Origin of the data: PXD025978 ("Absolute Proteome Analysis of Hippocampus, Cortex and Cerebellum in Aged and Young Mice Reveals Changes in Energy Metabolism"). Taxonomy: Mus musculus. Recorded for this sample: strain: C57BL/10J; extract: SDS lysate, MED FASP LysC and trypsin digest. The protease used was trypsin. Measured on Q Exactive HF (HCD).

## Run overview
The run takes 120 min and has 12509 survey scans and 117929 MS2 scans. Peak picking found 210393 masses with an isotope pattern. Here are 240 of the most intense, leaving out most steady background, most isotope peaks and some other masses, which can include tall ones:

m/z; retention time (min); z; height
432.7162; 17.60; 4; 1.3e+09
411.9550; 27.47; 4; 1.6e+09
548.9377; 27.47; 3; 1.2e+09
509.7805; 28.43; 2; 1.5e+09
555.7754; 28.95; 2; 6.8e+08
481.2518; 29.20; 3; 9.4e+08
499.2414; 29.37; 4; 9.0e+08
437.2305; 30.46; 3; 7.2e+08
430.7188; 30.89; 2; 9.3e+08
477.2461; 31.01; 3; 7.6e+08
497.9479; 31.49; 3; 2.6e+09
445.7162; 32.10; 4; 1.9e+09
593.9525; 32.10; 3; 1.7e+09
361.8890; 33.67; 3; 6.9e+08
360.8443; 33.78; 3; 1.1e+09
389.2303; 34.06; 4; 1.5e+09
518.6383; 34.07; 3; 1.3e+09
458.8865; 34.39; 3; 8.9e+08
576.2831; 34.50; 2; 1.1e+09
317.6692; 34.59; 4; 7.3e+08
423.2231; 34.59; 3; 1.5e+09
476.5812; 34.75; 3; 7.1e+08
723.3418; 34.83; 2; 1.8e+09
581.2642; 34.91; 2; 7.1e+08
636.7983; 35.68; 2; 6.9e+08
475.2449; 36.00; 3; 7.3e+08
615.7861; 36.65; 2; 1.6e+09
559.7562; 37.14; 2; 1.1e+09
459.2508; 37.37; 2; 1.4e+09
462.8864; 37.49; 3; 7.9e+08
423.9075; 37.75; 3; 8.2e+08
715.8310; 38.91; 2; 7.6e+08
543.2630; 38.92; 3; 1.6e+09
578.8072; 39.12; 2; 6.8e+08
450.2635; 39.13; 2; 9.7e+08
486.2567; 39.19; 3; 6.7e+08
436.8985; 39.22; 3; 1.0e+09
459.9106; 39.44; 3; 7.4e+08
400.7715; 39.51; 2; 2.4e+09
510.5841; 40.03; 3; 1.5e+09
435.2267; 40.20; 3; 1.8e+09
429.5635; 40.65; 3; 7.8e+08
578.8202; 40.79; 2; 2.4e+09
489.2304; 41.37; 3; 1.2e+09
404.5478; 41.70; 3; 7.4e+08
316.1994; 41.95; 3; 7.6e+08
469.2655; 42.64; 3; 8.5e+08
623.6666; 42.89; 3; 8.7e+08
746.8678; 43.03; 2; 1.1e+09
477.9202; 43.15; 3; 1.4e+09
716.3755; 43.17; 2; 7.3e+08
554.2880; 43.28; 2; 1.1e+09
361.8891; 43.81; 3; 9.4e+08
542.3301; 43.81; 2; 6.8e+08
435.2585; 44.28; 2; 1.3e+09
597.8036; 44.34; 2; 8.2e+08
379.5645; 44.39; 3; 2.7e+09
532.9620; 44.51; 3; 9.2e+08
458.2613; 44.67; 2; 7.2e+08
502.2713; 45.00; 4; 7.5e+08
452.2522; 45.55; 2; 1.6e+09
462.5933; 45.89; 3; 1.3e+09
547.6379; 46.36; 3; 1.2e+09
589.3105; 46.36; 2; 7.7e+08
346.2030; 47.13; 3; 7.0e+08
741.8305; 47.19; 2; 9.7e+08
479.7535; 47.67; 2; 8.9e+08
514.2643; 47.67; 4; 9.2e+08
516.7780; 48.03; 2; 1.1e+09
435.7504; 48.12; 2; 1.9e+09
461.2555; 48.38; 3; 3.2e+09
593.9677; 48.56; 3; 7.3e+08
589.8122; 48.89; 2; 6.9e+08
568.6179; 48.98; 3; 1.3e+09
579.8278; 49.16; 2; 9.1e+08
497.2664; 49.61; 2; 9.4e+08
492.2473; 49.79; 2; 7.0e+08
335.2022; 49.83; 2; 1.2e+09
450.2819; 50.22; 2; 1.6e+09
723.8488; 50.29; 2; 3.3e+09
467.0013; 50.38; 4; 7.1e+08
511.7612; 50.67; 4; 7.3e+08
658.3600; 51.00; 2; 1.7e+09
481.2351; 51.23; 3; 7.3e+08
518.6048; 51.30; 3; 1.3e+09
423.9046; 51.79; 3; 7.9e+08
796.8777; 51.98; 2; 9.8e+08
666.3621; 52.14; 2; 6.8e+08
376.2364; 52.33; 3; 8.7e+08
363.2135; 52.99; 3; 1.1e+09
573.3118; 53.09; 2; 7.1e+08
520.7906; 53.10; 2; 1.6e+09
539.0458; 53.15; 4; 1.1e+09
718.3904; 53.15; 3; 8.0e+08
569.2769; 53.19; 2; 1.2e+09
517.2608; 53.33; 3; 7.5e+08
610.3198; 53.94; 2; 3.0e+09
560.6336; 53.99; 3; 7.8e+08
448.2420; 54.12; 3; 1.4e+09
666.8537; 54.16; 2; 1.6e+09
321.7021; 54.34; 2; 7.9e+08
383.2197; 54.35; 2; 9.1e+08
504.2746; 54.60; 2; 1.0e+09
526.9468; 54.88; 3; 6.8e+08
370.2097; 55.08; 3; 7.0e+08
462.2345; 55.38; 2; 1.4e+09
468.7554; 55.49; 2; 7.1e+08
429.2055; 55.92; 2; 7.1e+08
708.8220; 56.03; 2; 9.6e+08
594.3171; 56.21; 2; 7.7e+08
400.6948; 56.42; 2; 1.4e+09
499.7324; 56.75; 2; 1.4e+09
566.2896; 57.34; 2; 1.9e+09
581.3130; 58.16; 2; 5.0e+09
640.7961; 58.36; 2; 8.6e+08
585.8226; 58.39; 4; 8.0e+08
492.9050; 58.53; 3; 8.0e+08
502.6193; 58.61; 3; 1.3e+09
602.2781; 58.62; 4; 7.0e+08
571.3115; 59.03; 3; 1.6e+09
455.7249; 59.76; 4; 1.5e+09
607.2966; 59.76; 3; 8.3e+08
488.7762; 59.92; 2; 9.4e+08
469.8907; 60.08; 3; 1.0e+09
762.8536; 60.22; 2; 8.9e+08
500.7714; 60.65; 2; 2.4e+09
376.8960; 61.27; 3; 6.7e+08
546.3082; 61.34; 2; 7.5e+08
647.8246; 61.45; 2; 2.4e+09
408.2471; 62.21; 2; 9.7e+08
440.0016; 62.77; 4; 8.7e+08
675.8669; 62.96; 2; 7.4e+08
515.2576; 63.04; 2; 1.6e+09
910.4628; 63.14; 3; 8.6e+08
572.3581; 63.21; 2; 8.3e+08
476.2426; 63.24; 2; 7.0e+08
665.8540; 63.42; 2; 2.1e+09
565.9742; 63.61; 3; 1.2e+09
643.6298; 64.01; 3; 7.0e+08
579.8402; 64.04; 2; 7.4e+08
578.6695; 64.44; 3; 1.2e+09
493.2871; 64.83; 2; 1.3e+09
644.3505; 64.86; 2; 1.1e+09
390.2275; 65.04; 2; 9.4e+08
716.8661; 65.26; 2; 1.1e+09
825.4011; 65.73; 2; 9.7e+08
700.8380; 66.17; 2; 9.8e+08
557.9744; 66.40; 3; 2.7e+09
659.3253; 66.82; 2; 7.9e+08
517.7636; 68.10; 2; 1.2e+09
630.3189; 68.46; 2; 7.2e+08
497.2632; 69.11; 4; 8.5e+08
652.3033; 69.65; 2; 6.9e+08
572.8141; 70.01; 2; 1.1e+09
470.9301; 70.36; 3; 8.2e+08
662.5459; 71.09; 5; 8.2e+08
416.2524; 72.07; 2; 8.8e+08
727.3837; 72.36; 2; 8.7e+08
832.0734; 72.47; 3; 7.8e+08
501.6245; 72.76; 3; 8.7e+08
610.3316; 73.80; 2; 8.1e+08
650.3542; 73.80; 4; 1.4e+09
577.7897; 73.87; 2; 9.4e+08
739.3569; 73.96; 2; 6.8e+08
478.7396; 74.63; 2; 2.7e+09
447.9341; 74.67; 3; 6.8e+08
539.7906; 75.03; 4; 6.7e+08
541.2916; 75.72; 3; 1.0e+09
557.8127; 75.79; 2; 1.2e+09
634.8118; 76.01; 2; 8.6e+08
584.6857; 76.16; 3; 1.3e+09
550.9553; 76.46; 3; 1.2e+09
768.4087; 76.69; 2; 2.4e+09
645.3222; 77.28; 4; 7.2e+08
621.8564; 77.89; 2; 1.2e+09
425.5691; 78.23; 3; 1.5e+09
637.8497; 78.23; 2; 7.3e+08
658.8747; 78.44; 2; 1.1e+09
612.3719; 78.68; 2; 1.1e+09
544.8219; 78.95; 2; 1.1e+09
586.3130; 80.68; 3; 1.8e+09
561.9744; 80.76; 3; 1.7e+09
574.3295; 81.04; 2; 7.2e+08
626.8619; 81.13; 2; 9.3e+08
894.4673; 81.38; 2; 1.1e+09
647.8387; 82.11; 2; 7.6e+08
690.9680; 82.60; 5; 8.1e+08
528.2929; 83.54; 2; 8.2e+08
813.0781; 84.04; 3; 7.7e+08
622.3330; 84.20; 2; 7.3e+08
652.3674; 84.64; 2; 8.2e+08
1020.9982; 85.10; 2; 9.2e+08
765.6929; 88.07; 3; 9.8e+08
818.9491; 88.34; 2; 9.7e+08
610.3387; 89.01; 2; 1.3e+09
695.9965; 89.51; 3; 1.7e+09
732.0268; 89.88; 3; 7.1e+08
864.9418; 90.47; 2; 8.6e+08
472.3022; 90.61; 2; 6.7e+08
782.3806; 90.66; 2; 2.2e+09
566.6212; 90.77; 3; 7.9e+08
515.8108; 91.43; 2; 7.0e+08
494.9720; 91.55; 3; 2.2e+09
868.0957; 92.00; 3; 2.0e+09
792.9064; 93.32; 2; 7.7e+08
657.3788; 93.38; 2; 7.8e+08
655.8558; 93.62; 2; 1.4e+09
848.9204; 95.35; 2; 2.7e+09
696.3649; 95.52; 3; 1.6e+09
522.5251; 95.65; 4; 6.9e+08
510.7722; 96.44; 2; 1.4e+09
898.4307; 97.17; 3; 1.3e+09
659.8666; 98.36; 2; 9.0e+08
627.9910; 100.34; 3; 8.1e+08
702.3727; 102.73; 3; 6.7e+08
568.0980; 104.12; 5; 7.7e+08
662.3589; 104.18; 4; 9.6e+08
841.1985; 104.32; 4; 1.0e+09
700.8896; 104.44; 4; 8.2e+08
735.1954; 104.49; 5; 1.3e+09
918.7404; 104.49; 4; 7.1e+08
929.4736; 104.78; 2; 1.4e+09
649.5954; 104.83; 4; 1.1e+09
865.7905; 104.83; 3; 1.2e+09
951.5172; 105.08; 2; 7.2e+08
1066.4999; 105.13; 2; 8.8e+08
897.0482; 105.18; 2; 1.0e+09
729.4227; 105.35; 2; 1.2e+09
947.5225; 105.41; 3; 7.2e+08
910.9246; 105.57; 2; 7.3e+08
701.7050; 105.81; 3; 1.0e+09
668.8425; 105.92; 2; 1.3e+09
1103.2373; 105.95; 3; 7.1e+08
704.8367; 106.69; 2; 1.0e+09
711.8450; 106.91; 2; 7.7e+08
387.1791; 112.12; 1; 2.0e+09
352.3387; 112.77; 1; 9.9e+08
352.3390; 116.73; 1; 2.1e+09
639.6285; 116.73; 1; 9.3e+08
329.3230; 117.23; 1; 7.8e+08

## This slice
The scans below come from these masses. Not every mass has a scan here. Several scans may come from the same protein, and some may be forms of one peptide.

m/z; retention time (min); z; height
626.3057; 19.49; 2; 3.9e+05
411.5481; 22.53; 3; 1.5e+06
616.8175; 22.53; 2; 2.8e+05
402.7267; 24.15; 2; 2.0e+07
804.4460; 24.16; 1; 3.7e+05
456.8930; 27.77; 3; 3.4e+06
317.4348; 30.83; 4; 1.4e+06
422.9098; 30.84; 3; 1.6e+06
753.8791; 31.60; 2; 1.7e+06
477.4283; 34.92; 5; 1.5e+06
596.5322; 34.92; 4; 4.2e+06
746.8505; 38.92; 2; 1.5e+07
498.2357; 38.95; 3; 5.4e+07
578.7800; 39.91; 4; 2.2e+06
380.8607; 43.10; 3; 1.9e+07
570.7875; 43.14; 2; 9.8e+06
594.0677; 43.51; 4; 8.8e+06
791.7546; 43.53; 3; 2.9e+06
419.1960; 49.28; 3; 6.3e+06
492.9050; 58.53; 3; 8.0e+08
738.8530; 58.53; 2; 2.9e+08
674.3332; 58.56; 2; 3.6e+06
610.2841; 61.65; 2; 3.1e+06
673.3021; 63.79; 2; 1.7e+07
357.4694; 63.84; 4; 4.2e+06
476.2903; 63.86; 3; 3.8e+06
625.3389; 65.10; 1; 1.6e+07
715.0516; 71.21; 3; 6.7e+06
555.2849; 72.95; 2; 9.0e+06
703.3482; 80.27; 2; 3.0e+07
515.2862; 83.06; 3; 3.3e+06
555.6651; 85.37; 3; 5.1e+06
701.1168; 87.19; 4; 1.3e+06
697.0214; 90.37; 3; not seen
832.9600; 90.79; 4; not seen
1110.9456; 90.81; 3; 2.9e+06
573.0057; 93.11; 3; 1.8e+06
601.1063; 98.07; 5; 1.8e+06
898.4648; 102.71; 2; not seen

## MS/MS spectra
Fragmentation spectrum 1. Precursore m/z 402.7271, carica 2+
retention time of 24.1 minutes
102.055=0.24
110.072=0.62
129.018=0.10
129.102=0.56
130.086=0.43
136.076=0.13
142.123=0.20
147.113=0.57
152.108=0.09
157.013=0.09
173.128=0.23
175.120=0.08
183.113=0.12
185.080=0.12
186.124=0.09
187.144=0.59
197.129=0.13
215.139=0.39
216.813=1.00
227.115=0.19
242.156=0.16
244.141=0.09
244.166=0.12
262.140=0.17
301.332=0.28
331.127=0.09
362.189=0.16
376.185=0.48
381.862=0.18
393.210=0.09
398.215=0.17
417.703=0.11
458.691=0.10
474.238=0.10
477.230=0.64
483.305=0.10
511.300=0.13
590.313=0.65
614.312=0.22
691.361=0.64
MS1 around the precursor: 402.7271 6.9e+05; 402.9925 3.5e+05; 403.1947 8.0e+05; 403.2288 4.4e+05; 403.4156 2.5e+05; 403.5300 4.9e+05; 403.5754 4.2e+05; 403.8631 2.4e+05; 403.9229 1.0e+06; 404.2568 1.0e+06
Sequence: ITITNDK, confident
Fragment ions: y5 = 590.313, y4 = 477.230, y6 = 691.361, a2 = 187.144, y1 = 147.113, y1-H2O = 129.102, y3 = 376.185, y1-NH3 = 130.086, b2 = 215.139, y2 = 262.140, b2-H2O = 197.129, int TND = 331.127

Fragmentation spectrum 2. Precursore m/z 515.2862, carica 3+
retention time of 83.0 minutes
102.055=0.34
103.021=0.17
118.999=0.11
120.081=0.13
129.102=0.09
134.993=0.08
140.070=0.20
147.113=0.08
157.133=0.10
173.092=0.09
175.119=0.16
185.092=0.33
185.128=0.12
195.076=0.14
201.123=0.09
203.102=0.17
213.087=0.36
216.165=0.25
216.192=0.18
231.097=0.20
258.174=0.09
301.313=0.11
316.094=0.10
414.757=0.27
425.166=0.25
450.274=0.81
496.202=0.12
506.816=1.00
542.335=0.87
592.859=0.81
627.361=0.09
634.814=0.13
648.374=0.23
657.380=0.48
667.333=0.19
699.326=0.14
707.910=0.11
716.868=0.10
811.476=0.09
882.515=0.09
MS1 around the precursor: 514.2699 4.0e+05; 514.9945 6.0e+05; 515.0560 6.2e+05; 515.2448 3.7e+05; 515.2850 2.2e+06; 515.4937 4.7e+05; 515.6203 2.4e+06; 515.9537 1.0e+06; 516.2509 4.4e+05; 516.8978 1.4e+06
Sequence: ETETALAALEARLR, confident
Fragment ions: y9^2 = 506.816, y10^2 = 542.335, y8^2 = 450.274, y11^2 = 592.859, y12^2 = 657.380, b2-H2O = 213.087, a1 = 102.055, y7^2 = 414.757, y12-H2O^2 = 648.374, b2 = 231.097, a2 = 203.102, y1 = 175.119, int AL = 185.128, y13^2 = 707.910, int AL-CO = 157.133, y5-NH3 = 627.361, y4^2 = 258.174, int TA = 173.092, y7-NH3 = 811.476, y8-NH3 = 882.515

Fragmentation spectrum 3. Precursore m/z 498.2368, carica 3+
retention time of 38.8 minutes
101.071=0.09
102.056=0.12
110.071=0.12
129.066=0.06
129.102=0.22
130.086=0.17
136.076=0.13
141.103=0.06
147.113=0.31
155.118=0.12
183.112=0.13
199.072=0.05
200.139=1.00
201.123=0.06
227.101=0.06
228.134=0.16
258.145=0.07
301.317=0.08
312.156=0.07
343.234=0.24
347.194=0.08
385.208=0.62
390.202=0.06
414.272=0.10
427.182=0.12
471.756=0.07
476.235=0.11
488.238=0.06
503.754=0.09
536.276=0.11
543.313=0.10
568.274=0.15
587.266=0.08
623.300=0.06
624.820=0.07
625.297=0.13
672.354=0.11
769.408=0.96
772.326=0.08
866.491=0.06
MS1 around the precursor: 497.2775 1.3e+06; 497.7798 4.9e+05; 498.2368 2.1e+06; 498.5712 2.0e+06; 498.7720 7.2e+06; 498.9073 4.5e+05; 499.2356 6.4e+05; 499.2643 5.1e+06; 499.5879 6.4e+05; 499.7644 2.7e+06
Sequence: EDIERM[Oxidation]VQEAEK, confident
Fragment ions: y1 = 147.113, y1-H2O = 129.102, y1-NH3 = 130.086, y9^2 = 568.274, b5-H2O = 625.297, a1 = 102.056, y9-CH4SO^2 = 536.276, y4 = 476.235, imm Q = 101.071, y8^2 = 503.754, y3 = 347.194, y5-NH3 = 587.266, b6-H2O = 772.326, y2-H2O = 258.145, y8-CH4SO^2 = 471.756, y10^2 = 624.820

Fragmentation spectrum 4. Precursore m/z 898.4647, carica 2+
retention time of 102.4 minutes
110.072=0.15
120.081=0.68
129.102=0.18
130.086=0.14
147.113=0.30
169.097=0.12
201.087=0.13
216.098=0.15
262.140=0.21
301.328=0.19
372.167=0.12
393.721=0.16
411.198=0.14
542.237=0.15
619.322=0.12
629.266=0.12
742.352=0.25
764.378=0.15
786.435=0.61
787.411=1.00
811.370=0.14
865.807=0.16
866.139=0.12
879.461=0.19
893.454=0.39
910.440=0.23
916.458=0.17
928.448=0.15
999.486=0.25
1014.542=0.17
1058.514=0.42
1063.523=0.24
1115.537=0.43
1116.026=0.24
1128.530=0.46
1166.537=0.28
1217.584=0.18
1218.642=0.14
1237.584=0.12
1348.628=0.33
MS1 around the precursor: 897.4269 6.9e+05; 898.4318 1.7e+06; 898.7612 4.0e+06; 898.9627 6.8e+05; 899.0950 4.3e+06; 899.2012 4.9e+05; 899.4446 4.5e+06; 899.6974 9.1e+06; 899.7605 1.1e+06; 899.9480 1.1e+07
Sequence: ADEGISFRGLFIIDDK, possible
Fragment ions: imm F = 120.081, y1 = 147.113, y2 = 262.140, y1-H2O = 129.102, y1-NH3 = 130.086
Likely interfering peptide: AYHEQLSVAEITNACFEPANQMVK (3+, m/z 898.42): b3 = 372.167, y5 = 619.322, b5 = 629.266, b6 = 742.352, y7 = 787.411, y8 = 916.458, b8 = 928.448, b9 = 999.486, y9 = 1063.523, b10 = 1128.530, y10 = 1166.537

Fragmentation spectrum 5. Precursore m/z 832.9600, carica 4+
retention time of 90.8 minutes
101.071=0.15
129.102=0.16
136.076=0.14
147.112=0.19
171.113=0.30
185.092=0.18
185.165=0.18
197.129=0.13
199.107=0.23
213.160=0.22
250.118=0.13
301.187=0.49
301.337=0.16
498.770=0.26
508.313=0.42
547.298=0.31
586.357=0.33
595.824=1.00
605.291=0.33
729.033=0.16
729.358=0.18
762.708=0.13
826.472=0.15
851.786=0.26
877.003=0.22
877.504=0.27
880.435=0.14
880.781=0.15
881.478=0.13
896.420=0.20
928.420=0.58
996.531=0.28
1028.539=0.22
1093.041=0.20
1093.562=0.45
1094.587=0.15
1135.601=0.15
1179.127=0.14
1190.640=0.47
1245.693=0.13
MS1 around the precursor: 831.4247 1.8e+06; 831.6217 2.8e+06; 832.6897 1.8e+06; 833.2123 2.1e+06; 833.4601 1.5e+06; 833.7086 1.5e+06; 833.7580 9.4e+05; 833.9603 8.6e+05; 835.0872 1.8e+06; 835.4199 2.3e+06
Sequence: TPPVLPAPLTPRGASPVTPSTTPPPPTDPQLTK, probable
Fragment ions: y11^2 = 595.824, y11 = 1190.640, b5 = 508.313, y5 = 586.357, int PPPPTD = 605.291, y10^2 = 547.298, a2 = 171.113, y9 = 996.531, b18^2 isotope = 877.504, y9^2 = 498.770, b2 = 199.107, b18^2 = 877.003, int VL = 213.160, y1 = 147.112, int SP = 185.092, int VL-CO = 185.165, y1-H2O = 129.102, b17^2 = 826.472, imm Q = 101.071, int PV = 197.129, y8-H2O = 881.478

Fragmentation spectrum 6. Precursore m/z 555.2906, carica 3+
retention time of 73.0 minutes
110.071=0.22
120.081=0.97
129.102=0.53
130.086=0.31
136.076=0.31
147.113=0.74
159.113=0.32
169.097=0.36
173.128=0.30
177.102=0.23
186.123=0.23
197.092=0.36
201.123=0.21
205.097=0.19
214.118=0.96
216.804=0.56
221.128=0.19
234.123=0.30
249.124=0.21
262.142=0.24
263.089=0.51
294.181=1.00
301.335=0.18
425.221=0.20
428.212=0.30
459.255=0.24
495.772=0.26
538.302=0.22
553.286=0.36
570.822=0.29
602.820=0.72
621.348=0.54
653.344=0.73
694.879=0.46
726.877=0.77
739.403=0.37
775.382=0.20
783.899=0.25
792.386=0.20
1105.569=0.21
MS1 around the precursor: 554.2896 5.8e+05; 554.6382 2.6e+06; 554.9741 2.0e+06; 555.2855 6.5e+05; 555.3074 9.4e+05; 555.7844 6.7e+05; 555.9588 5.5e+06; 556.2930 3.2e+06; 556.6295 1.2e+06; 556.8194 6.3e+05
Sequence: no reliable match

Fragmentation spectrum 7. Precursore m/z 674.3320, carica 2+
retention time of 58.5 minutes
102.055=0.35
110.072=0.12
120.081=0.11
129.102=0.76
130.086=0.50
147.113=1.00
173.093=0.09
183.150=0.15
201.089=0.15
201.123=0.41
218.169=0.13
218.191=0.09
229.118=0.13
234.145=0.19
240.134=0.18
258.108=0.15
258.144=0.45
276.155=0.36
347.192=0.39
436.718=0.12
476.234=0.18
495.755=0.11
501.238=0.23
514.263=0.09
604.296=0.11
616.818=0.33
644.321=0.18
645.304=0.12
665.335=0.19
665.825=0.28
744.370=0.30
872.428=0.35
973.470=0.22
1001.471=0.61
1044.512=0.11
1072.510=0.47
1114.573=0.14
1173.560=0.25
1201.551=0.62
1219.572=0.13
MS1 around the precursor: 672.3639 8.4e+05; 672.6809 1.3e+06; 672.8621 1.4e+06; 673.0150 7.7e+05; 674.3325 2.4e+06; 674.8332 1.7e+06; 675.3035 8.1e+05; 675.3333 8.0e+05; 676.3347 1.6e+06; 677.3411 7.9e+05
Relative to scan 3, the neutral mass is about 145.04 Da lighter. Recurring here: that scan's y1, y3 and y4. Moved by the same mass, divided by the ion's charge: that scan's y9^2 to 495.755 (y8^2 here).
Sequence: DIERMVQEAEK, confident
Fragment ions: y1 = 147.113, y1-H2O = 129.102, b10 = 1201.551, b8 = 1001.471, y1-NH3 = 130.086, b9 = 1072.510, y2-H2O = 258.144, a2 = 201.123, y3 = 347.192, y2 = 276.155, b7 = 872.428, imm E = 102.055, y10^2 = 616.818, b6 = 744.370, parent-NH3^2 = 665.825, a10 = 1173.560, b8^2 = 501.238, y8-NH3 = 973.470, y4 = 476.234, int EA = 201.089, int QE = 258.108, b2 = 229.118, b5 = 645.304, b7^2 = 436.718, y5 = 604.296, a9 = 1044.512, y8^2 = 495.755, int EA-CO = 173.093, b4 = 514.263

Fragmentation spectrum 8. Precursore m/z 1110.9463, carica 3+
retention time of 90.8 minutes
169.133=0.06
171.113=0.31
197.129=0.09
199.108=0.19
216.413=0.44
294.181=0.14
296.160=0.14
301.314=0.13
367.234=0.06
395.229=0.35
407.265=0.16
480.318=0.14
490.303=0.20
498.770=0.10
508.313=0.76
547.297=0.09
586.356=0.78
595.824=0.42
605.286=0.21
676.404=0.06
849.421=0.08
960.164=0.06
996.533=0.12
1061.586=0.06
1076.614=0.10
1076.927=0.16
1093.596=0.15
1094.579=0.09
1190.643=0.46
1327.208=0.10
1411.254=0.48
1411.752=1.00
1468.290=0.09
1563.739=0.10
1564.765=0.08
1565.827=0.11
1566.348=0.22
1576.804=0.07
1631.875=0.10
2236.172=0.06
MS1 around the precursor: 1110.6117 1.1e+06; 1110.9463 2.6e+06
Sequence: TPPVLPAPLTPRGASPVTPSTTPPPPTDPQLTK with an M+2 precursor, probable
Fragment ions: b29-H2O^2 = 1411.752, y5 = 586.356, b5 = 508.313, y28^2 = 1411.254, y11 = 1190.643, y11^2 = 595.824, b4 = 395.229, a2 = 171.113, b5-H2O = 490.303, b2 = 199.108, int PPVL = 407.265, y10 = 1093.596, a5 = 480.318, b3 = 296.160, int PPV = 294.181, y9 = 996.533, y9^2 = 498.770, y26^2 = 1327.208, int PV = 197.129, y10^2 = 547.297, b7 = 676.404, a4 = 367.234, int PV-CO = 169.133, b22-NH3^2 = 1061.586

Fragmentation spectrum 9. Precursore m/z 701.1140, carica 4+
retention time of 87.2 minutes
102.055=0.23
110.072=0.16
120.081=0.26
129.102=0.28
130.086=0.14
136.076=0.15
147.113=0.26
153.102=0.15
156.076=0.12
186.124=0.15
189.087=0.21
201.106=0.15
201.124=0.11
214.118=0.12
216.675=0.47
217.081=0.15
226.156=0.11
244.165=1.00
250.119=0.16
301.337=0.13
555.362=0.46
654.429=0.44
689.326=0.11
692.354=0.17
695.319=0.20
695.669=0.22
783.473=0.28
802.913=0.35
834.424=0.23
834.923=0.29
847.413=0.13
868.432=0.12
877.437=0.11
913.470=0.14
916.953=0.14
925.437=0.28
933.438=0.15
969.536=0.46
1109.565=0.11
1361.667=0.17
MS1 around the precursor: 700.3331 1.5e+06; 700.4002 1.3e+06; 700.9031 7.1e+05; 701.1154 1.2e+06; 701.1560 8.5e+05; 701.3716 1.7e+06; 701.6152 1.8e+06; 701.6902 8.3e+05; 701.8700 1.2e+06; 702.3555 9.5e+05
Sequence: RVVSIVEADPMPNNAVIHNSWIDPK, probable
Fragment ions: y2 = 244.165, b9 = 969.536, b5 = 555.362, b6 = 654.429, y14^2 = 802.913, b7 = 783.473, y1-H2O = 129.102, b2-NH3^2 = 120.081, y1 = 147.113, imm E = 102.055, imm H = 110.072, y16^2 = 916.953, y1-NH3 = 130.086, y15^2 = 868.432, y2-H2O = 226.156, int SI = 201.124, y9 = 1109.565

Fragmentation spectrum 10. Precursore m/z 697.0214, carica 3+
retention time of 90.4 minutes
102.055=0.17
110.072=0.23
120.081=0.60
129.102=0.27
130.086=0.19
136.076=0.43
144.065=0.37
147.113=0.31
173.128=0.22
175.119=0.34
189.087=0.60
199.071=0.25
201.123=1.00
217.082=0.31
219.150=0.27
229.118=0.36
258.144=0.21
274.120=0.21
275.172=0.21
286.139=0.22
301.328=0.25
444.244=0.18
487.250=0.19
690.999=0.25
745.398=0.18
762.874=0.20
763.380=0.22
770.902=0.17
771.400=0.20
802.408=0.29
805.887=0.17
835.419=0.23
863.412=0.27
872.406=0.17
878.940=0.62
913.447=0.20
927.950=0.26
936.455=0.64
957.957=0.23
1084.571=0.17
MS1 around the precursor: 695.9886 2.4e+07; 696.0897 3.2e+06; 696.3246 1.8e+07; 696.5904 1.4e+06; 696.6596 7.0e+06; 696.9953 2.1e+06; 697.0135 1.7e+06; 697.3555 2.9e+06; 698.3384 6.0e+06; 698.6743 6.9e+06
Sequence: DLGSLN[Deamidated]GTFVNDVRIPDQK, likely
Fragment ions: a2 = 201.123, imm F = 120.081, b2 = 229.118, y1 = 147.113, y14^2 = 802.408, y1-H2O = 129.102, b3 = 286.139, a3 = 258.144, y2 = 275.172, y1-NH3 = 130.086, y4 = 487.250, y9 = 1084.571

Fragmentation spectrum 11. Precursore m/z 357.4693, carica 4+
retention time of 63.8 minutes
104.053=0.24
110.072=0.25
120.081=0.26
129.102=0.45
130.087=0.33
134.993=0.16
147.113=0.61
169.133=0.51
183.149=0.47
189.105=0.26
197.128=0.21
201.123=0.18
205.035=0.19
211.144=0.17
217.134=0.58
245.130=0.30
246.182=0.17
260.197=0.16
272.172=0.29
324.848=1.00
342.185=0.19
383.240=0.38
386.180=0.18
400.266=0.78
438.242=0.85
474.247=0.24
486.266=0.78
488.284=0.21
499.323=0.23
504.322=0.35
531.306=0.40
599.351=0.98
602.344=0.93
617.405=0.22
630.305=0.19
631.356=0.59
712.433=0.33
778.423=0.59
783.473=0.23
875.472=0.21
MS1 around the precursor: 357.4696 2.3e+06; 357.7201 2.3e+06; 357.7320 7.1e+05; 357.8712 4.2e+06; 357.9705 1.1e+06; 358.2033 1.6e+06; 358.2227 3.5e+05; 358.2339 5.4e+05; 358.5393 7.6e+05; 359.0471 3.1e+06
Sequence: LTRLDILAMPRK, confident
Fragment ions: b5 = 599.351, y5 = 602.344, y3 = 400.266, int TRLD = 486.266, y1 = 147.113, y1-H2O = 129.102, y4 = 531.306, y3-NH3 = 383.240, y1-NH3 = 130.087, b6 = 712.433, imm M = 104.053, b2-H2O = 197.128

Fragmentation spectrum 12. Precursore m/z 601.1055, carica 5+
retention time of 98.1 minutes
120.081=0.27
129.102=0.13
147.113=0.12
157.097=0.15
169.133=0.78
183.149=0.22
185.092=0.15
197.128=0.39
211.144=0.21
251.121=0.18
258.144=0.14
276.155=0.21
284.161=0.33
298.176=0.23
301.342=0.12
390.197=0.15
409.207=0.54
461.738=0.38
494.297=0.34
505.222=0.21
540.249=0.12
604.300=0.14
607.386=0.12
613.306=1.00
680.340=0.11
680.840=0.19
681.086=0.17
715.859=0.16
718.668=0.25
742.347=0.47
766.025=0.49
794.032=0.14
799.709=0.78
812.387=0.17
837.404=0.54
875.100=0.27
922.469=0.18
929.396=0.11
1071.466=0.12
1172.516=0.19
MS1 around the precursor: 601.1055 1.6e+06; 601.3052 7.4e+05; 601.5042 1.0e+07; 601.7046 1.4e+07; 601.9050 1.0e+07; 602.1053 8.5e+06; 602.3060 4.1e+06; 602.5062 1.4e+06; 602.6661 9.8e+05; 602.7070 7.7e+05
Sequence: no confident match

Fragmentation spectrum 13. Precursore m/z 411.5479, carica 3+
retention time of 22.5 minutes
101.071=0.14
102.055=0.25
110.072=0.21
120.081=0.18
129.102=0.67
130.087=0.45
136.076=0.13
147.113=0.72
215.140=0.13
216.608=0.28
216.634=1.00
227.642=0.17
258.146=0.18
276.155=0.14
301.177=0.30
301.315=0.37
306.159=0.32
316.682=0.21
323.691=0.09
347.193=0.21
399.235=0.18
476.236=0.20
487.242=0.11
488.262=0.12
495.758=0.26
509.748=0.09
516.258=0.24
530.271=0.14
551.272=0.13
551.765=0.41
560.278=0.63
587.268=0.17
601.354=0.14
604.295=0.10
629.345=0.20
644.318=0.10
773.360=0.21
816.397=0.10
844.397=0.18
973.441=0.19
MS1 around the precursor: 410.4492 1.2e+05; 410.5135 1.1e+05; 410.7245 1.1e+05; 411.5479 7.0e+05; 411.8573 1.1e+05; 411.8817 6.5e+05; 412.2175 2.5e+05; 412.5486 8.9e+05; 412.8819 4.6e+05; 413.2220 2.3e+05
Compared with scan 7, the neutral mass is about 115.03 Da lighter. Shared peaks include that scan's y1, y2, y3, y4, y5 and y8^2. Moved by the same mass: scan 7's b4 to 399.235 (b3 here), b5 to 530.271 (b4 here), b6 to 629.345 (b5 here).
Sequence: IERMVQEAEK, confident
Fragment ions: y1 = 147.113, y1-H2O = 129.102, y9^2 = 560.278, y1-NH3 = 130.087, y9-NH3^2 = 551.765, y8^2 = 495.758, imm E = 102.055, int ERMV = 516.258, y3 = 347.193, b5 = 629.345, y4 = 476.236, b3 = 399.235, y2-H2O = 258.146, y5-NH3 = 587.268, a5 = 601.354, b4 = 530.271, y2 = 276.155, imm Q = 101.071, a2 = 215.140, y9-H2O^2 = 551.272, y8-NH3^2 = 487.242, y5 = 604.295, y7-H2O = 816.397

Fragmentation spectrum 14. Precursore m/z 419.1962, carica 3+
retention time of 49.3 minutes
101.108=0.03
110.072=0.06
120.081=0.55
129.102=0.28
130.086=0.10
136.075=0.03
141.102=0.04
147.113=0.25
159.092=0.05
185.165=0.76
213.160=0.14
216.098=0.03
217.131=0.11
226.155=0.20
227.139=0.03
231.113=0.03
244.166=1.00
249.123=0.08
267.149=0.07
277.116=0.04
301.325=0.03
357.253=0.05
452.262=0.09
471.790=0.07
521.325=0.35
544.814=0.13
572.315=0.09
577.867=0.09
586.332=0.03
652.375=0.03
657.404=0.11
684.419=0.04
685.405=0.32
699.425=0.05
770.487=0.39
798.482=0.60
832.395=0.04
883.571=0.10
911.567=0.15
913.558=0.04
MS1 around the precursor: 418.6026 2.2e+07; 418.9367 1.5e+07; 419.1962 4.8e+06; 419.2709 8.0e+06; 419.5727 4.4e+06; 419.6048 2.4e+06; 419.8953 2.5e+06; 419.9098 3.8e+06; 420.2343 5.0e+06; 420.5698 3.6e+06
Sequence: FFEFGSHEQK, possible
Fragment ions: imm F = 120.081, y1-H2O = 129.102, y1 = 147.113, y1-NH3 = 130.086, a2 = 267.149, imm H = 110.072, y7 = 832.395, imm K = 101.108

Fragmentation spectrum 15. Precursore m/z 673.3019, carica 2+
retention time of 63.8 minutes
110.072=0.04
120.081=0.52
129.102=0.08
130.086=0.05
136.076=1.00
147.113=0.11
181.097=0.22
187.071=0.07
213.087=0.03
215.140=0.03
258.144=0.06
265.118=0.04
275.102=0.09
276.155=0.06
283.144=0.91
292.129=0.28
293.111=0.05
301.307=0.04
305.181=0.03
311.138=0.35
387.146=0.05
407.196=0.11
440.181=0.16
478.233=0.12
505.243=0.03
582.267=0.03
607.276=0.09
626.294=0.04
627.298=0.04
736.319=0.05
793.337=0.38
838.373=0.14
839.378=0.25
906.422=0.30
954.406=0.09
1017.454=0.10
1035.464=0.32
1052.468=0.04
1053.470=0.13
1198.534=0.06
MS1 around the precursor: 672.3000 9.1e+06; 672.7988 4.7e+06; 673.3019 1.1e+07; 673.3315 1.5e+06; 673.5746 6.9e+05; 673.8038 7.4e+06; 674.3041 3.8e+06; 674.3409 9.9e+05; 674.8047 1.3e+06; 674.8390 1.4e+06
Sequence: FYELGEEAMEK, confident
Fragment ions: imm Y = 136.076, a2 = 283.144, imm F = 120.081, y7 = 793.337, b2 = 311.138, y9 = 1035.464, y8 = 906.422, b3 = 440.181, y4 = 478.233, y3 = 407.196, y1 = 147.113, y9-H2O = 1017.454, int YE-H2O = 275.102, y5 = 607.276, y1-H2O = 129.102, int GE = 187.071, y2 = 276.155, y10 = 1198.534, y2-H2O = 258.144, int YE = 293.111, y1-NH3 = 130.086, y6 = 736.319, int YE-CO = 265.118
Likely interfering peptide: YQVDPDACFSAK (2+, m/z 672.30): b2 = 292.129, y3 = 305.181, y6 = 626.294, y8 = 838.373, y10 = 1052.468

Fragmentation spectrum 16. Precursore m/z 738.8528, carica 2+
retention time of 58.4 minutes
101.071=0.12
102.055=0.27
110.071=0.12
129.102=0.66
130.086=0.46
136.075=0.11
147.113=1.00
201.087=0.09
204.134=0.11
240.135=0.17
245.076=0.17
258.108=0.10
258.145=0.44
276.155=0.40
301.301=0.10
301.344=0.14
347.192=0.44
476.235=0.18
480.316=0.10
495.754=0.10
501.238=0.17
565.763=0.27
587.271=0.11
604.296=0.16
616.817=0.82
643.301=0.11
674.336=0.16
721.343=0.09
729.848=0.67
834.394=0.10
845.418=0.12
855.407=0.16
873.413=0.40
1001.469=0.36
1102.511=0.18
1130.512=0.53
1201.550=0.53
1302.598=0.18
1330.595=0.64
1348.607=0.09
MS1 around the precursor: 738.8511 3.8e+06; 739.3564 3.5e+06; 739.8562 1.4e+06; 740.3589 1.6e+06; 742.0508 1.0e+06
Compared with scan 3, this peptide measures about 16.00 Da lighter. Shared peaks include that scan's y1, y3 and y4. Shifted by that mass, divided by the ion's charge: scan 3's y8^2 to 495.754, y10^2 to 616.817.
Sequence: EDIERMVQEAEK, confident
Fragment ions: y1 = 147.113, y10^2 = 616.817, parent-H2O^2 = 729.848, y1-H2O = 129.102, b11 = 1330.595, b9 = 1130.512, b10 = 1201.550, y1-NH3 = 130.086, y3 = 347.192, y2-H2O = 258.145, y2 = 276.155, b7 = 873.413, b8 = 1001.469, a1 = 102.055, b9^2 = 565.763, y4 = 476.235, a11 = 1302.598, y9-NH3 = 1102.511, b2 = 245.076, b8^2 = 501.238, y5 = 604.296, y11^2 = 674.336, b7-H2O = 855.407, a7 = 845.418, imm Q = 101.071, b5 = 643.301, y5-NH3 = 587.271, y7 = 834.394, int QE = 258.108, y8^2 = 495.754, int EA = 201.087

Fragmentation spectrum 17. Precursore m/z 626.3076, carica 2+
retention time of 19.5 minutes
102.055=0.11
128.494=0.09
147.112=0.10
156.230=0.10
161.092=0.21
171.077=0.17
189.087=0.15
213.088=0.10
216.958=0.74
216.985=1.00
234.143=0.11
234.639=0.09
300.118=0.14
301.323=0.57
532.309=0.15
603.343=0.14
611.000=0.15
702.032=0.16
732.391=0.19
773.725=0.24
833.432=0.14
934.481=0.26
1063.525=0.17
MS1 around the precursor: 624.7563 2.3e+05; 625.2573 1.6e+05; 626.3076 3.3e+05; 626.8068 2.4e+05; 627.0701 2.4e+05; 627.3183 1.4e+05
Sequence: TSETTEAAQVSK, confident
Fragment ions: y9 = 934.481, a2 = 161.092, y7 = 732.391, y10 = 1063.525, b2-H2O = 171.077, y5 = 532.309, b2 = 189.087, y6 = 603.343, y8 = 833.432, b3-H2O = 300.118, imm E = 102.055, y2 = 234.143, y1 = 147.112

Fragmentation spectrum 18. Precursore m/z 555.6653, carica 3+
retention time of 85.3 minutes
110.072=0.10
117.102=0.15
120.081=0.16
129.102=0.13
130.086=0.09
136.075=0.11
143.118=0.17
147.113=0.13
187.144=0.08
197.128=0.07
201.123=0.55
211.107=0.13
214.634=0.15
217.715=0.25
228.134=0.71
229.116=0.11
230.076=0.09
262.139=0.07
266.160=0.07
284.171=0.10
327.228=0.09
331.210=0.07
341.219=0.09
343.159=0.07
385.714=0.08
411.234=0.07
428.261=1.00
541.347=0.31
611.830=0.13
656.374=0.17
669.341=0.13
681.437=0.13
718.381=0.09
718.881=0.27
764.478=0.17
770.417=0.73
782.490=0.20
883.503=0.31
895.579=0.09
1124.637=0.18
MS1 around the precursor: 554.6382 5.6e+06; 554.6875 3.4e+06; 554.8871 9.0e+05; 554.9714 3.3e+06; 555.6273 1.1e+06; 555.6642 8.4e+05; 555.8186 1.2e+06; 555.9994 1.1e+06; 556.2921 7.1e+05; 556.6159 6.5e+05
Sequence: GILRQITINDLPVGR, confident
Fragment ions: y4 = 428.261, y7 = 770.417, int IN = 228.134, y5 = 541.347, y8 = 883.503, b7 = 782.490, b10 = 1124.637, b7-H2O = 764.478, a2 = 143.118, y6 = 656.374, y4^2 = 214.634, b6 = 681.437, int ND = 230.076, b8 = 895.579, b6^2 = 341.219, y7^2 = 385.714, y4-NH3 = 411.234, int IND = 343.159, y3 = 331.210, int PV = 197.128

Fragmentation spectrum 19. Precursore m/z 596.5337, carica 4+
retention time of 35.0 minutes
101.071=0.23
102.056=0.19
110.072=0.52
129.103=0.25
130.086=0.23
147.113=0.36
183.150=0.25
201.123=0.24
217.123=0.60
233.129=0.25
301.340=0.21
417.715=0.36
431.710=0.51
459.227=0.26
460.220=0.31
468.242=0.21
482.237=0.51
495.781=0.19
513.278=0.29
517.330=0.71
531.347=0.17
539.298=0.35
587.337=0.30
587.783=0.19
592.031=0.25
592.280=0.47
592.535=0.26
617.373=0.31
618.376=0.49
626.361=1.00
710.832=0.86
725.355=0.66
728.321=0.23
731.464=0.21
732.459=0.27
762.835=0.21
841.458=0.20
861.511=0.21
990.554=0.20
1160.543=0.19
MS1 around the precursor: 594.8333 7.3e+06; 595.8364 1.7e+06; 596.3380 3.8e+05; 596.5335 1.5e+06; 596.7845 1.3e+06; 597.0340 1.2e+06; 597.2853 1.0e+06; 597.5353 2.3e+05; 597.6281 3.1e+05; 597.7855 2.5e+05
Sequence: RGDALPDHTPYCESSQPRPEK, probable
Fragment ions: y5 = 626.361, y12^2 = 710.832, b7 = 725.355, imm H = 110.072, b8^2 = 431.710, b9^2 = 482.237, parent-NH3^4 = 592.280, y1 = 147.113, b5 = 513.278, parent-NH3^4 isotope = 592.535, y1-H2O = 129.103, parent-H2O^4 = 592.031, b13^2 = 728.321, y1-NH3 = 130.086, imm Q = 101.071, b14-H2O^2 = 762.835, y7 = 841.458, y10 = 1160.543, imm E = 102.056

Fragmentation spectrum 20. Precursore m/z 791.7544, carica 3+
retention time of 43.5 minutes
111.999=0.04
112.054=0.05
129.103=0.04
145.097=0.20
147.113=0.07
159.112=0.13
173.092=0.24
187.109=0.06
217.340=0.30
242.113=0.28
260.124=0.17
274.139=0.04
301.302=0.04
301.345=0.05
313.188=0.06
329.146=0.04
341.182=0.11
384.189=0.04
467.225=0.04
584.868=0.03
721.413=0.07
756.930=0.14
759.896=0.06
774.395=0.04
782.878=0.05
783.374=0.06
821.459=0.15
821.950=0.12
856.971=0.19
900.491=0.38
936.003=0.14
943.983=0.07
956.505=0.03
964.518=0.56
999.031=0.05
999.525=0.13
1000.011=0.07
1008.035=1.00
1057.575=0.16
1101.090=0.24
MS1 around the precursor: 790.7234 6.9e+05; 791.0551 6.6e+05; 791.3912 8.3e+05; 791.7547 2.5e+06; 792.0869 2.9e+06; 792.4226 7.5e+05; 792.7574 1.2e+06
Sequence: TASVSGASAEASGEQVRLQRQIK, confident
Fragment ions: y19^2 = 1008.035, y18^2 = 964.518, y16^2 = 900.491, b3-H2O = 242.113, y21^2 = 1101.090, b2 = 173.092, a2 = 145.097, y15^2 = 856.971, b3 = 260.124, y20^2 = 1057.575, y14^2 = 821.459, y13^2 = 756.930, y17^2 = 936.003, int SV-CO = 159.112, y19-NH3^2 = 999.525, b4-H2O = 341.182, y1 = 147.113, y12^2 = 721.413, int SV = 187.109, y19-H2O^2 = 999.031, y1-H2O = 129.103, int SVS = 274.139, y9^2 = 584.868

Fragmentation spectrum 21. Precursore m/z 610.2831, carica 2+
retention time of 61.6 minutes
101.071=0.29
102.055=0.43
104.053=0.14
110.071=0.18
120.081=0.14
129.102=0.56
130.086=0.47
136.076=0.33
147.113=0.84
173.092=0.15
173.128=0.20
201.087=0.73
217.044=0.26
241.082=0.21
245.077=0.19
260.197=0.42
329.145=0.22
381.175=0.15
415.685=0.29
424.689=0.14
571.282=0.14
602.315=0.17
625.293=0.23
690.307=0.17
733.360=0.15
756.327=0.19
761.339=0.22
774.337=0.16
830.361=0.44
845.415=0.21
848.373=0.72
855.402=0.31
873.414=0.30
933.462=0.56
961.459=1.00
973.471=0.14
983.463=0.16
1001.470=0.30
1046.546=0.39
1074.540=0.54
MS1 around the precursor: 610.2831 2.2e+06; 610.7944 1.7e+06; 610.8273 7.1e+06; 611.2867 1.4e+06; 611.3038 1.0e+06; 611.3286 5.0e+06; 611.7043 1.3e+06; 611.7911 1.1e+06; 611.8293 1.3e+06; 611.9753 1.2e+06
Against scan 16, this peptide measures about 257.14 Da lighter. The peaks in common include scan 16's b2, b7 and b8.
Sequence: EDIERMVQEA, confident
Fragment ions: y2-H2O = 201.087, a1 = 102.055, b7-H2O = 855.402, b7 = 873.414, b8 = 1001.470, imm Q = 101.071, b5-H2O = 625.293, y3-H2O = 329.145, a7 = 845.415, b6-H2O = 756.327, b2 = 245.077, b8-H2O = 983.463, b6 = 774.337, y6 = 733.360, imm M = 104.053, a8 = 973.471

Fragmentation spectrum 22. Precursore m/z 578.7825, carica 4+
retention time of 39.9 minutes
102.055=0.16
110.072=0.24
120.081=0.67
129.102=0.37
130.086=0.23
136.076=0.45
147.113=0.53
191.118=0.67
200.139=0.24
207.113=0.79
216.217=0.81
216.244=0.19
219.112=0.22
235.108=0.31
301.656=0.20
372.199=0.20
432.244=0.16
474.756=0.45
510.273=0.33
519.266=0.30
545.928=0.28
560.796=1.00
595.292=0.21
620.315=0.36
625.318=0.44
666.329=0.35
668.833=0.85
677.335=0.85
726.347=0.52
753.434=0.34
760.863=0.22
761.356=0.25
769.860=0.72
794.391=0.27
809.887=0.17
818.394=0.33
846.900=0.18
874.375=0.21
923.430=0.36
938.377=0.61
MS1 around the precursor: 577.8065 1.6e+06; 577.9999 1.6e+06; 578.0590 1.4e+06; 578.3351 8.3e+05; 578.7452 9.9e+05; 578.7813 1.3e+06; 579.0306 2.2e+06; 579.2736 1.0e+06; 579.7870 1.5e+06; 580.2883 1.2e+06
Sequence: RAGSFTGPSDSETAPARTGFSGR, confident
Fragment ions: y11^2 = 560.796, b7 = 677.335, y13^2 = 668.833, int SF-CO = 207.113, y15^2 = 769.860, imm F = 120.081, y14^2 = 726.347, y9^2 = 474.756, y12^2 = 625.318, b6 = 620.315, y16^2 = 818.394, y10^2 = 510.273, int SF = 235.108, b5 = 519.266, y16^3 = 545.928, y15-NH3^2 = 761.356, y15-H2O^2 = 760.863, b4 = 372.199, b6-H2O^2 = 301.656, y17^2 = 846.900, imm E = 102.055

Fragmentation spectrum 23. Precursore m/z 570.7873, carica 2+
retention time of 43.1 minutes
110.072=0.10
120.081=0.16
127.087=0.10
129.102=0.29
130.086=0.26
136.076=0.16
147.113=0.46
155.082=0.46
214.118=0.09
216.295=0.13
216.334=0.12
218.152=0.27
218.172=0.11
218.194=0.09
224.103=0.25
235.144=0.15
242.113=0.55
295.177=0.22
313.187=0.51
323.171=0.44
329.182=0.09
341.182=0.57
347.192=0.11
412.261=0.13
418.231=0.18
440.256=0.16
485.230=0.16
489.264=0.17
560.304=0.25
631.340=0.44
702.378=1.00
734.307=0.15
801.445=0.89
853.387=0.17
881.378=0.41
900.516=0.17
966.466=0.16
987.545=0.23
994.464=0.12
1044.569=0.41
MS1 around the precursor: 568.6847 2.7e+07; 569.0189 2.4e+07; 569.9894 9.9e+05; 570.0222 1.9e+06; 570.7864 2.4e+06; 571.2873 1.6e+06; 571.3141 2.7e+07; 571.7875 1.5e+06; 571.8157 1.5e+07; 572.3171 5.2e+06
Sequence: FREDEGFIK, probable
Fragment ions: y1 = 147.113, b7 = 881.378, y1-H2O = 129.102, y1-NH3 = 130.086, a7 = 853.387, imm F = 120.081, a8 = 966.466, b6 = 734.307, b8 = 994.464

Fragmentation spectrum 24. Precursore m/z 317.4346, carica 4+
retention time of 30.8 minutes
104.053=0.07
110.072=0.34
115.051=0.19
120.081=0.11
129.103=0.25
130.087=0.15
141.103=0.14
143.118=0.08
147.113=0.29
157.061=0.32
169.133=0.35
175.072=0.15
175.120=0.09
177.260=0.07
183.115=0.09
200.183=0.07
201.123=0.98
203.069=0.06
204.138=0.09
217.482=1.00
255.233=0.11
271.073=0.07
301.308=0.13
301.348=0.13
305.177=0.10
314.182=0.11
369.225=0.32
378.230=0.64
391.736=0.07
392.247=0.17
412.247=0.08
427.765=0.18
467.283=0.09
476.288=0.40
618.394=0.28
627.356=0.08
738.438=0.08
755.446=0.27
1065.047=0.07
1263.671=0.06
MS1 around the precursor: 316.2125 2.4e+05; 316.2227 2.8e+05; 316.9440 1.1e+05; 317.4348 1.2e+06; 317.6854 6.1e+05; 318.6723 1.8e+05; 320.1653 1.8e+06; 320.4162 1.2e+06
Sequence: SDLPVHTRTLK, confident
Fragment ions: y6^2 = 378.230, y8^2 = 476.288, imm H = 110.072, y6-H2O^2 = 369.225, y1 = 147.113, y5 = 618.394, y6 = 755.446, y1-H2O = 129.103, y7^2 = 427.765, y1-NH3 = 130.087, a2 = 175.072, y8-H2O^2 = 467.283, b2 = 203.069

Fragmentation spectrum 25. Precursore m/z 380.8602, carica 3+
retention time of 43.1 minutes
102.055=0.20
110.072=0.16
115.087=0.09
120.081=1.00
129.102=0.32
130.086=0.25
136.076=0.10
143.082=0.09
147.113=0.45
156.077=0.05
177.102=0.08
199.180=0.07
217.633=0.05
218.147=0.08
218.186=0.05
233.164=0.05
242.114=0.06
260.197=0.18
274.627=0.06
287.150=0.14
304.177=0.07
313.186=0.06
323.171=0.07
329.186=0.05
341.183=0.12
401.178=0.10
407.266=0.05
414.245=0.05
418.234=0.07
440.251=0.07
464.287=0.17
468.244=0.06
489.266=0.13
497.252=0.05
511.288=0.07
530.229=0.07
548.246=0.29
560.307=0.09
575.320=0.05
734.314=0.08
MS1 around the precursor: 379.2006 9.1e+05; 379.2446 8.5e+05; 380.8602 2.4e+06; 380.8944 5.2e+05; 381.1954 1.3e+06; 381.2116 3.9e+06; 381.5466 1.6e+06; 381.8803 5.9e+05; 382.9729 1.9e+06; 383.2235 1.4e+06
Sequence: FREDEGFIK, confident
Fragment ions: imm F = 120.081, y1 = 147.113, y1-H2O = 129.102, b4 = 548.246, y1-NH3 = 130.086, imm E = 102.055, y2 = 260.197, y4 = 464.287, b2-NH3 = 287.150, int RED = 401.178, b6 = 734.314, b2 = 304.177, b4^2 = 274.627, y3 = 407.266, y8^2 = 497.252, y5-H2O = 575.320

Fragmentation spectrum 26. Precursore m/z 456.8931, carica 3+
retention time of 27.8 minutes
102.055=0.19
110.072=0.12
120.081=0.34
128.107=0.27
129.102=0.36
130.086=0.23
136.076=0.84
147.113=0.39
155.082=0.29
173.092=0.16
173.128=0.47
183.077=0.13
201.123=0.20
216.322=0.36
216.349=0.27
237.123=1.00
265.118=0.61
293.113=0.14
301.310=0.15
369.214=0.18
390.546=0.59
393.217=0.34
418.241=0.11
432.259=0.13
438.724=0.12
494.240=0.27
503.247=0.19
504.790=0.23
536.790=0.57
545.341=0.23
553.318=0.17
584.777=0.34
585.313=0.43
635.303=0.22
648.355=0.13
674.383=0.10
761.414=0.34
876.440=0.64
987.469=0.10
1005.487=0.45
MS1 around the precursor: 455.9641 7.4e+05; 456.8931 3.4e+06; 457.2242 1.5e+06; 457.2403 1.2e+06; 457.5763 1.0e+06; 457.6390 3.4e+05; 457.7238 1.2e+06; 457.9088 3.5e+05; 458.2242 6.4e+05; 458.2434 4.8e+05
Sequence: VTYEDSEIREK, confident
Fragment ions: int TY-CO = 237.123, imm Y = 136.076, y7 = 876.440, int TY = 265.118, a2 = 173.128, y8 = 1005.487, y1 = 147.113, y1-H2O = 129.102, y9^2 = 584.777, y6 = 761.414, y8-H2O^2 = 494.240, y4 = 545.341, y1-NH3 = 130.086, y10^2 = 635.303, b2 = 201.123, y8^2 = 503.247, imm E = 102.055, int YE = 293.113, y3 = 432.259, y7^2 = 438.724, y5 = 674.383, y8-H2O = 987.469

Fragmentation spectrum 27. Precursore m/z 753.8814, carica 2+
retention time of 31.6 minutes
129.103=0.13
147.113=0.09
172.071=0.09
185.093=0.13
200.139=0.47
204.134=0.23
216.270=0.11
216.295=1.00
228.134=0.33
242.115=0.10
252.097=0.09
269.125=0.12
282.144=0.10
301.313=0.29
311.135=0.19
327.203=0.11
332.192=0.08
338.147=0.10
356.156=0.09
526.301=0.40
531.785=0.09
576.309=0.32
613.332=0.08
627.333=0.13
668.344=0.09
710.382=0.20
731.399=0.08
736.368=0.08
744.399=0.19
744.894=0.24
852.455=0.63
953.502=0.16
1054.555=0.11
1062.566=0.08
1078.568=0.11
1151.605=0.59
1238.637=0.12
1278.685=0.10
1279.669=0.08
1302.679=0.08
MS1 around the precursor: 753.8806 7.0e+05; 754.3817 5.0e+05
Sequence: NGPSPTTPQTPGPQK, confident
Fragment ions: y8 = 852.455, y11 = 1151.605, y5 = 526.301, y11^2 = 576.309, y9 = 953.502, y1-H2O = 129.103, y12 = 1238.637, b3 = 269.125, y10 = 1054.555, int PSP = 282.144, int GPS = 242.115, b4-H2O = 338.147, b3-NH3 = 252.097, y13^2 = 668.344, y1 = 147.113, b2 = 172.071, b4 = 356.156

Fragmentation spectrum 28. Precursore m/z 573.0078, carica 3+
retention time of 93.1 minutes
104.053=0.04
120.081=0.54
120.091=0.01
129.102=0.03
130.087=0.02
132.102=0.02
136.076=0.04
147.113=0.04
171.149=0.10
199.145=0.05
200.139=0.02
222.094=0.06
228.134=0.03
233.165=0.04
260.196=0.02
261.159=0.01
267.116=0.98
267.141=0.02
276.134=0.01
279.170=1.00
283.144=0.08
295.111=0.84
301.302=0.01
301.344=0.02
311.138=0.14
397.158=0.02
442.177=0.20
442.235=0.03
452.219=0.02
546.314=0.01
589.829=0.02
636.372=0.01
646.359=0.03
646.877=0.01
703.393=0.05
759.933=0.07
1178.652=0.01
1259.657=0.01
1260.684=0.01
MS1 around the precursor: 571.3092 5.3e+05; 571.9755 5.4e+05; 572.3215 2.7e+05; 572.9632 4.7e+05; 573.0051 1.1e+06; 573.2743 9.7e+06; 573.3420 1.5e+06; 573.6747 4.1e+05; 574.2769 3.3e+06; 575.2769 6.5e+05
Sequence: VVINISGLRFETQLK, confident
Fragment ions: imm F = 120.081, a2 = 171.149, y13^2 = 759.933, y12^2 = 703.393, b2 = 199.145, y1 = 147.113, y1-H2O = 129.102, y1-NH3 = 130.087, y2 = 260.196, y10^2 = 589.829, y10 = 1178.652, y9^2 = 546.314

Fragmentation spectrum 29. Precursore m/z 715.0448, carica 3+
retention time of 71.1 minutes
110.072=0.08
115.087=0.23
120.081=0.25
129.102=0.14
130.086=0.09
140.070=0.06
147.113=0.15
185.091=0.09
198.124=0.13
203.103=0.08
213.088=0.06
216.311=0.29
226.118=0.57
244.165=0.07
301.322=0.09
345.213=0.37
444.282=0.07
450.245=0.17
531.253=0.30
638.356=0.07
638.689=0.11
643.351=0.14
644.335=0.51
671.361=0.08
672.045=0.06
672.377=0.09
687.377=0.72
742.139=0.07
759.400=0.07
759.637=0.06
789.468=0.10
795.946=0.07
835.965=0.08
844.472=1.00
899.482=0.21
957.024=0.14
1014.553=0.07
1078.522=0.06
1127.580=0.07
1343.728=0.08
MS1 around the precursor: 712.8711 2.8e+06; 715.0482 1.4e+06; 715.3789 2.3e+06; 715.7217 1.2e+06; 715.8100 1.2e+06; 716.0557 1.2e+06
Sequence: ETPQPPRLPEVPTQEVPTK, probable
Fragment ions: y15^2 = 844.472, y3 = 345.213, y8 = 899.482, y8^2 = 450.245, y1 = 147.113, y17^2 = 957.024, y1-H2O = 129.102, y17^3 isotope = 638.689, y1-NH3 = 130.086, b12^2 = 671.361, y15-NH3^2 = 835.965, a2 = 203.103, y4 = 444.282, y14^2 = 795.946, y17^3 = 638.356, b2-H2O = 213.088

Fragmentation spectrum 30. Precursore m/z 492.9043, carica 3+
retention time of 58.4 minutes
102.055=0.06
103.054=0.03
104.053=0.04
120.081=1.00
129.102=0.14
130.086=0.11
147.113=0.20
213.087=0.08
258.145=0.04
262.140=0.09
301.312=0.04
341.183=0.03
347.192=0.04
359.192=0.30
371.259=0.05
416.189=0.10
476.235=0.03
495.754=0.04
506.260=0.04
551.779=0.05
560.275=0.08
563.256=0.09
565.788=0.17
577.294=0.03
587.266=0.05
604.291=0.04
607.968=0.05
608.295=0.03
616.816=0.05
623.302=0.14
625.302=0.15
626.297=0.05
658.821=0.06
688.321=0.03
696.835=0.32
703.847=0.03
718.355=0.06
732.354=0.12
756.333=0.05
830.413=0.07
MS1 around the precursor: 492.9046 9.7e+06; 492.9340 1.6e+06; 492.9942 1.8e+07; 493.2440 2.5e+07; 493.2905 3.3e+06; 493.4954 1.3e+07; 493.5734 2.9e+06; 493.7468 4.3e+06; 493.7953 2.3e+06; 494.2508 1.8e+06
The same neutral mass as scan 16, in a different charge state and at about the same time. Recurring here: that scan's y1, y3, y4, y5, y8^2 and y10^2.
Sequence: EDIERMVQEAEK, confident
Fragment ions: y1 = 147.113, y1-H2O = 129.102, y1-NH3 = 130.086, y9^2 = 560.275, a1 = 102.055, y5-NH3 = 587.266, b6-H2O = 756.333, y10^2 = 616.816, y8^2 = 495.754, y3 = 347.192, y5 = 604.291, y2-H2O = 258.145, imm M = 104.053, y4 = 476.235
Likely interfering peptide: FGSRDPVRTNFDAFPDK (4+, m/z 492.99): y2 = 262.140, y3 = 359.192, y4 = 506.260, b5 = 563.256, y5 = 577.294

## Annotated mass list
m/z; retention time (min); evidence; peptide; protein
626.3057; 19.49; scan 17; TSETTEAAQVSK; Pdzd8
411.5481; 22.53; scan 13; IERMVQEAEK; Hspa8
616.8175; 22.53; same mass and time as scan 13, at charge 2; IERMVQEAEK; Hspa8
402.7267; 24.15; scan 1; ITITNDK; Hspa8 (or a close relative)
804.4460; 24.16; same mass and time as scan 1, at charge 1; ITITNDK; Hspa8 (or a close relative)
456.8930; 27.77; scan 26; VTYEDSEIREK; Gpr22
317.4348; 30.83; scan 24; SDLPVHTRTLK; Cep170b
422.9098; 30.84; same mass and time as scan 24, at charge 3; SDLPVHTRTLK; Cep170b
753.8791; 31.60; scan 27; NGPSPTTPQTPGPQK; Cep170b
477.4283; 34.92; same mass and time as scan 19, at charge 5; RGDALPDHTPYCESSQPRPEK; Cep170b
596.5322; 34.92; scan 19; RGDALPDHTPYCESSQPRPEK; Cep170b
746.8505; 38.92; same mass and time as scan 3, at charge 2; EDIERM[Oxidation]VQEAEK; Hspa8
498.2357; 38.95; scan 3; EDIERM[Oxidation]VQEAEK; Hspa8
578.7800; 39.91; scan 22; RAGSFTGPSDSETAPARTGFSGR; Cep170b
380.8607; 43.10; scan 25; FREDEGFIK; Kcna1 (or a close relative)
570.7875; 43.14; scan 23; FREDEGFIK; Kcna1 (or a close relative)
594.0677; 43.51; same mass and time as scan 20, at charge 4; TASVSGASAEASGEQVRLQRQIK; Cep170b
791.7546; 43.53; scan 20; TASVSGASAEASGEQVRLQRQIK; Cep170b
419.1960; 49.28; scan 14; FFEFGSHEQK (uncertain); Pum1, if the peptide is right
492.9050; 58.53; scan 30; EDIERMVQEAEK; Hspa8
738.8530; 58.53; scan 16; EDIERMVQEAEK; Hspa8
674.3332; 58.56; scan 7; DIERMVQEAEK; Hspa8
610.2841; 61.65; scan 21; EDIERMVQEA; Hspa8
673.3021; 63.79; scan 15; FYELGEEAMEK; Kcna1
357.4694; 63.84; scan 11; LTRLDILAMPRK; Cep170b
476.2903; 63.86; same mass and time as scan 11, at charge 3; LTRLDILAMPRK; Cep170b
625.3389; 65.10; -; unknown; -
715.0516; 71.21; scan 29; ETPQPPRLPEVPTQEVPTK; Cep170b
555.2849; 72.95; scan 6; unknown; -
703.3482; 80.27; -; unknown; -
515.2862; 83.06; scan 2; ETETALAALEARLR; Cep170b
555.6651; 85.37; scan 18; GILRQITINDLPVGR; Prdx1
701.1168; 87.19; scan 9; RVVSIVEADPMPNNAVIHNSWIDPK; Gpr22
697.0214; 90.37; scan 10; DLGSLN[Deamidated]GTFVNDVRIPDQK (uncertain); Cep170b, if the peptide is right
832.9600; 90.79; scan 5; TPPVLPAPLTPRGASPVTPSTTPPPPTDPQLTK; Cep170b
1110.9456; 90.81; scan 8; TPPVLPAPLTPRGASPVTPSTTPPPPTDPQLTK with an M+2 precursor; Cep170b
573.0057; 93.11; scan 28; VVINISGLRFETQLK; Kcna1 (or a close relative)
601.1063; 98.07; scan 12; unknown; -
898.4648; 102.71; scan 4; ADEGISFRGLFIIDDK (uncertain); Prdx1, if the peptide is right

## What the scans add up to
- Scans 1, 3, 7, 13, 16, 21 and 30: 5 peptides of Heat shock cognate 71 kDa protein (Hspa8, P63017). These scans cover residues 501-507 and 513-524 of its 646 residues. 1 of the peptides could also come from a close relative.
- Scans 2, 5, 8, 11, 19, 20, 22, 24, 27 and 29: 9 peptides of Centrosomal protein of 170 kDa protein B (Cep170b, Q80U49). These scans cover residues 130-150, 232-250, 340-350, 369-391, 520-552, 910-923, 962-976 and 1151-1185 of its 1574 residues. Scan 10 may belong here too.
- Scans 9 and 26: 2 peptides of G-protein coupled receptor 22 (Gpr22, Q8BZL4). These scans cover residues 384-408 and 413-423 of its 432 residues.
- Scans 15, 23, 25 and 28: 3 peptides of Potassium voltage-gated channel subfamily A member 1 (Kcna1, P16388). These scans cover residues 39-53 and 119-138 of its 495 residues. 2 of the peptides could also come from a close relative.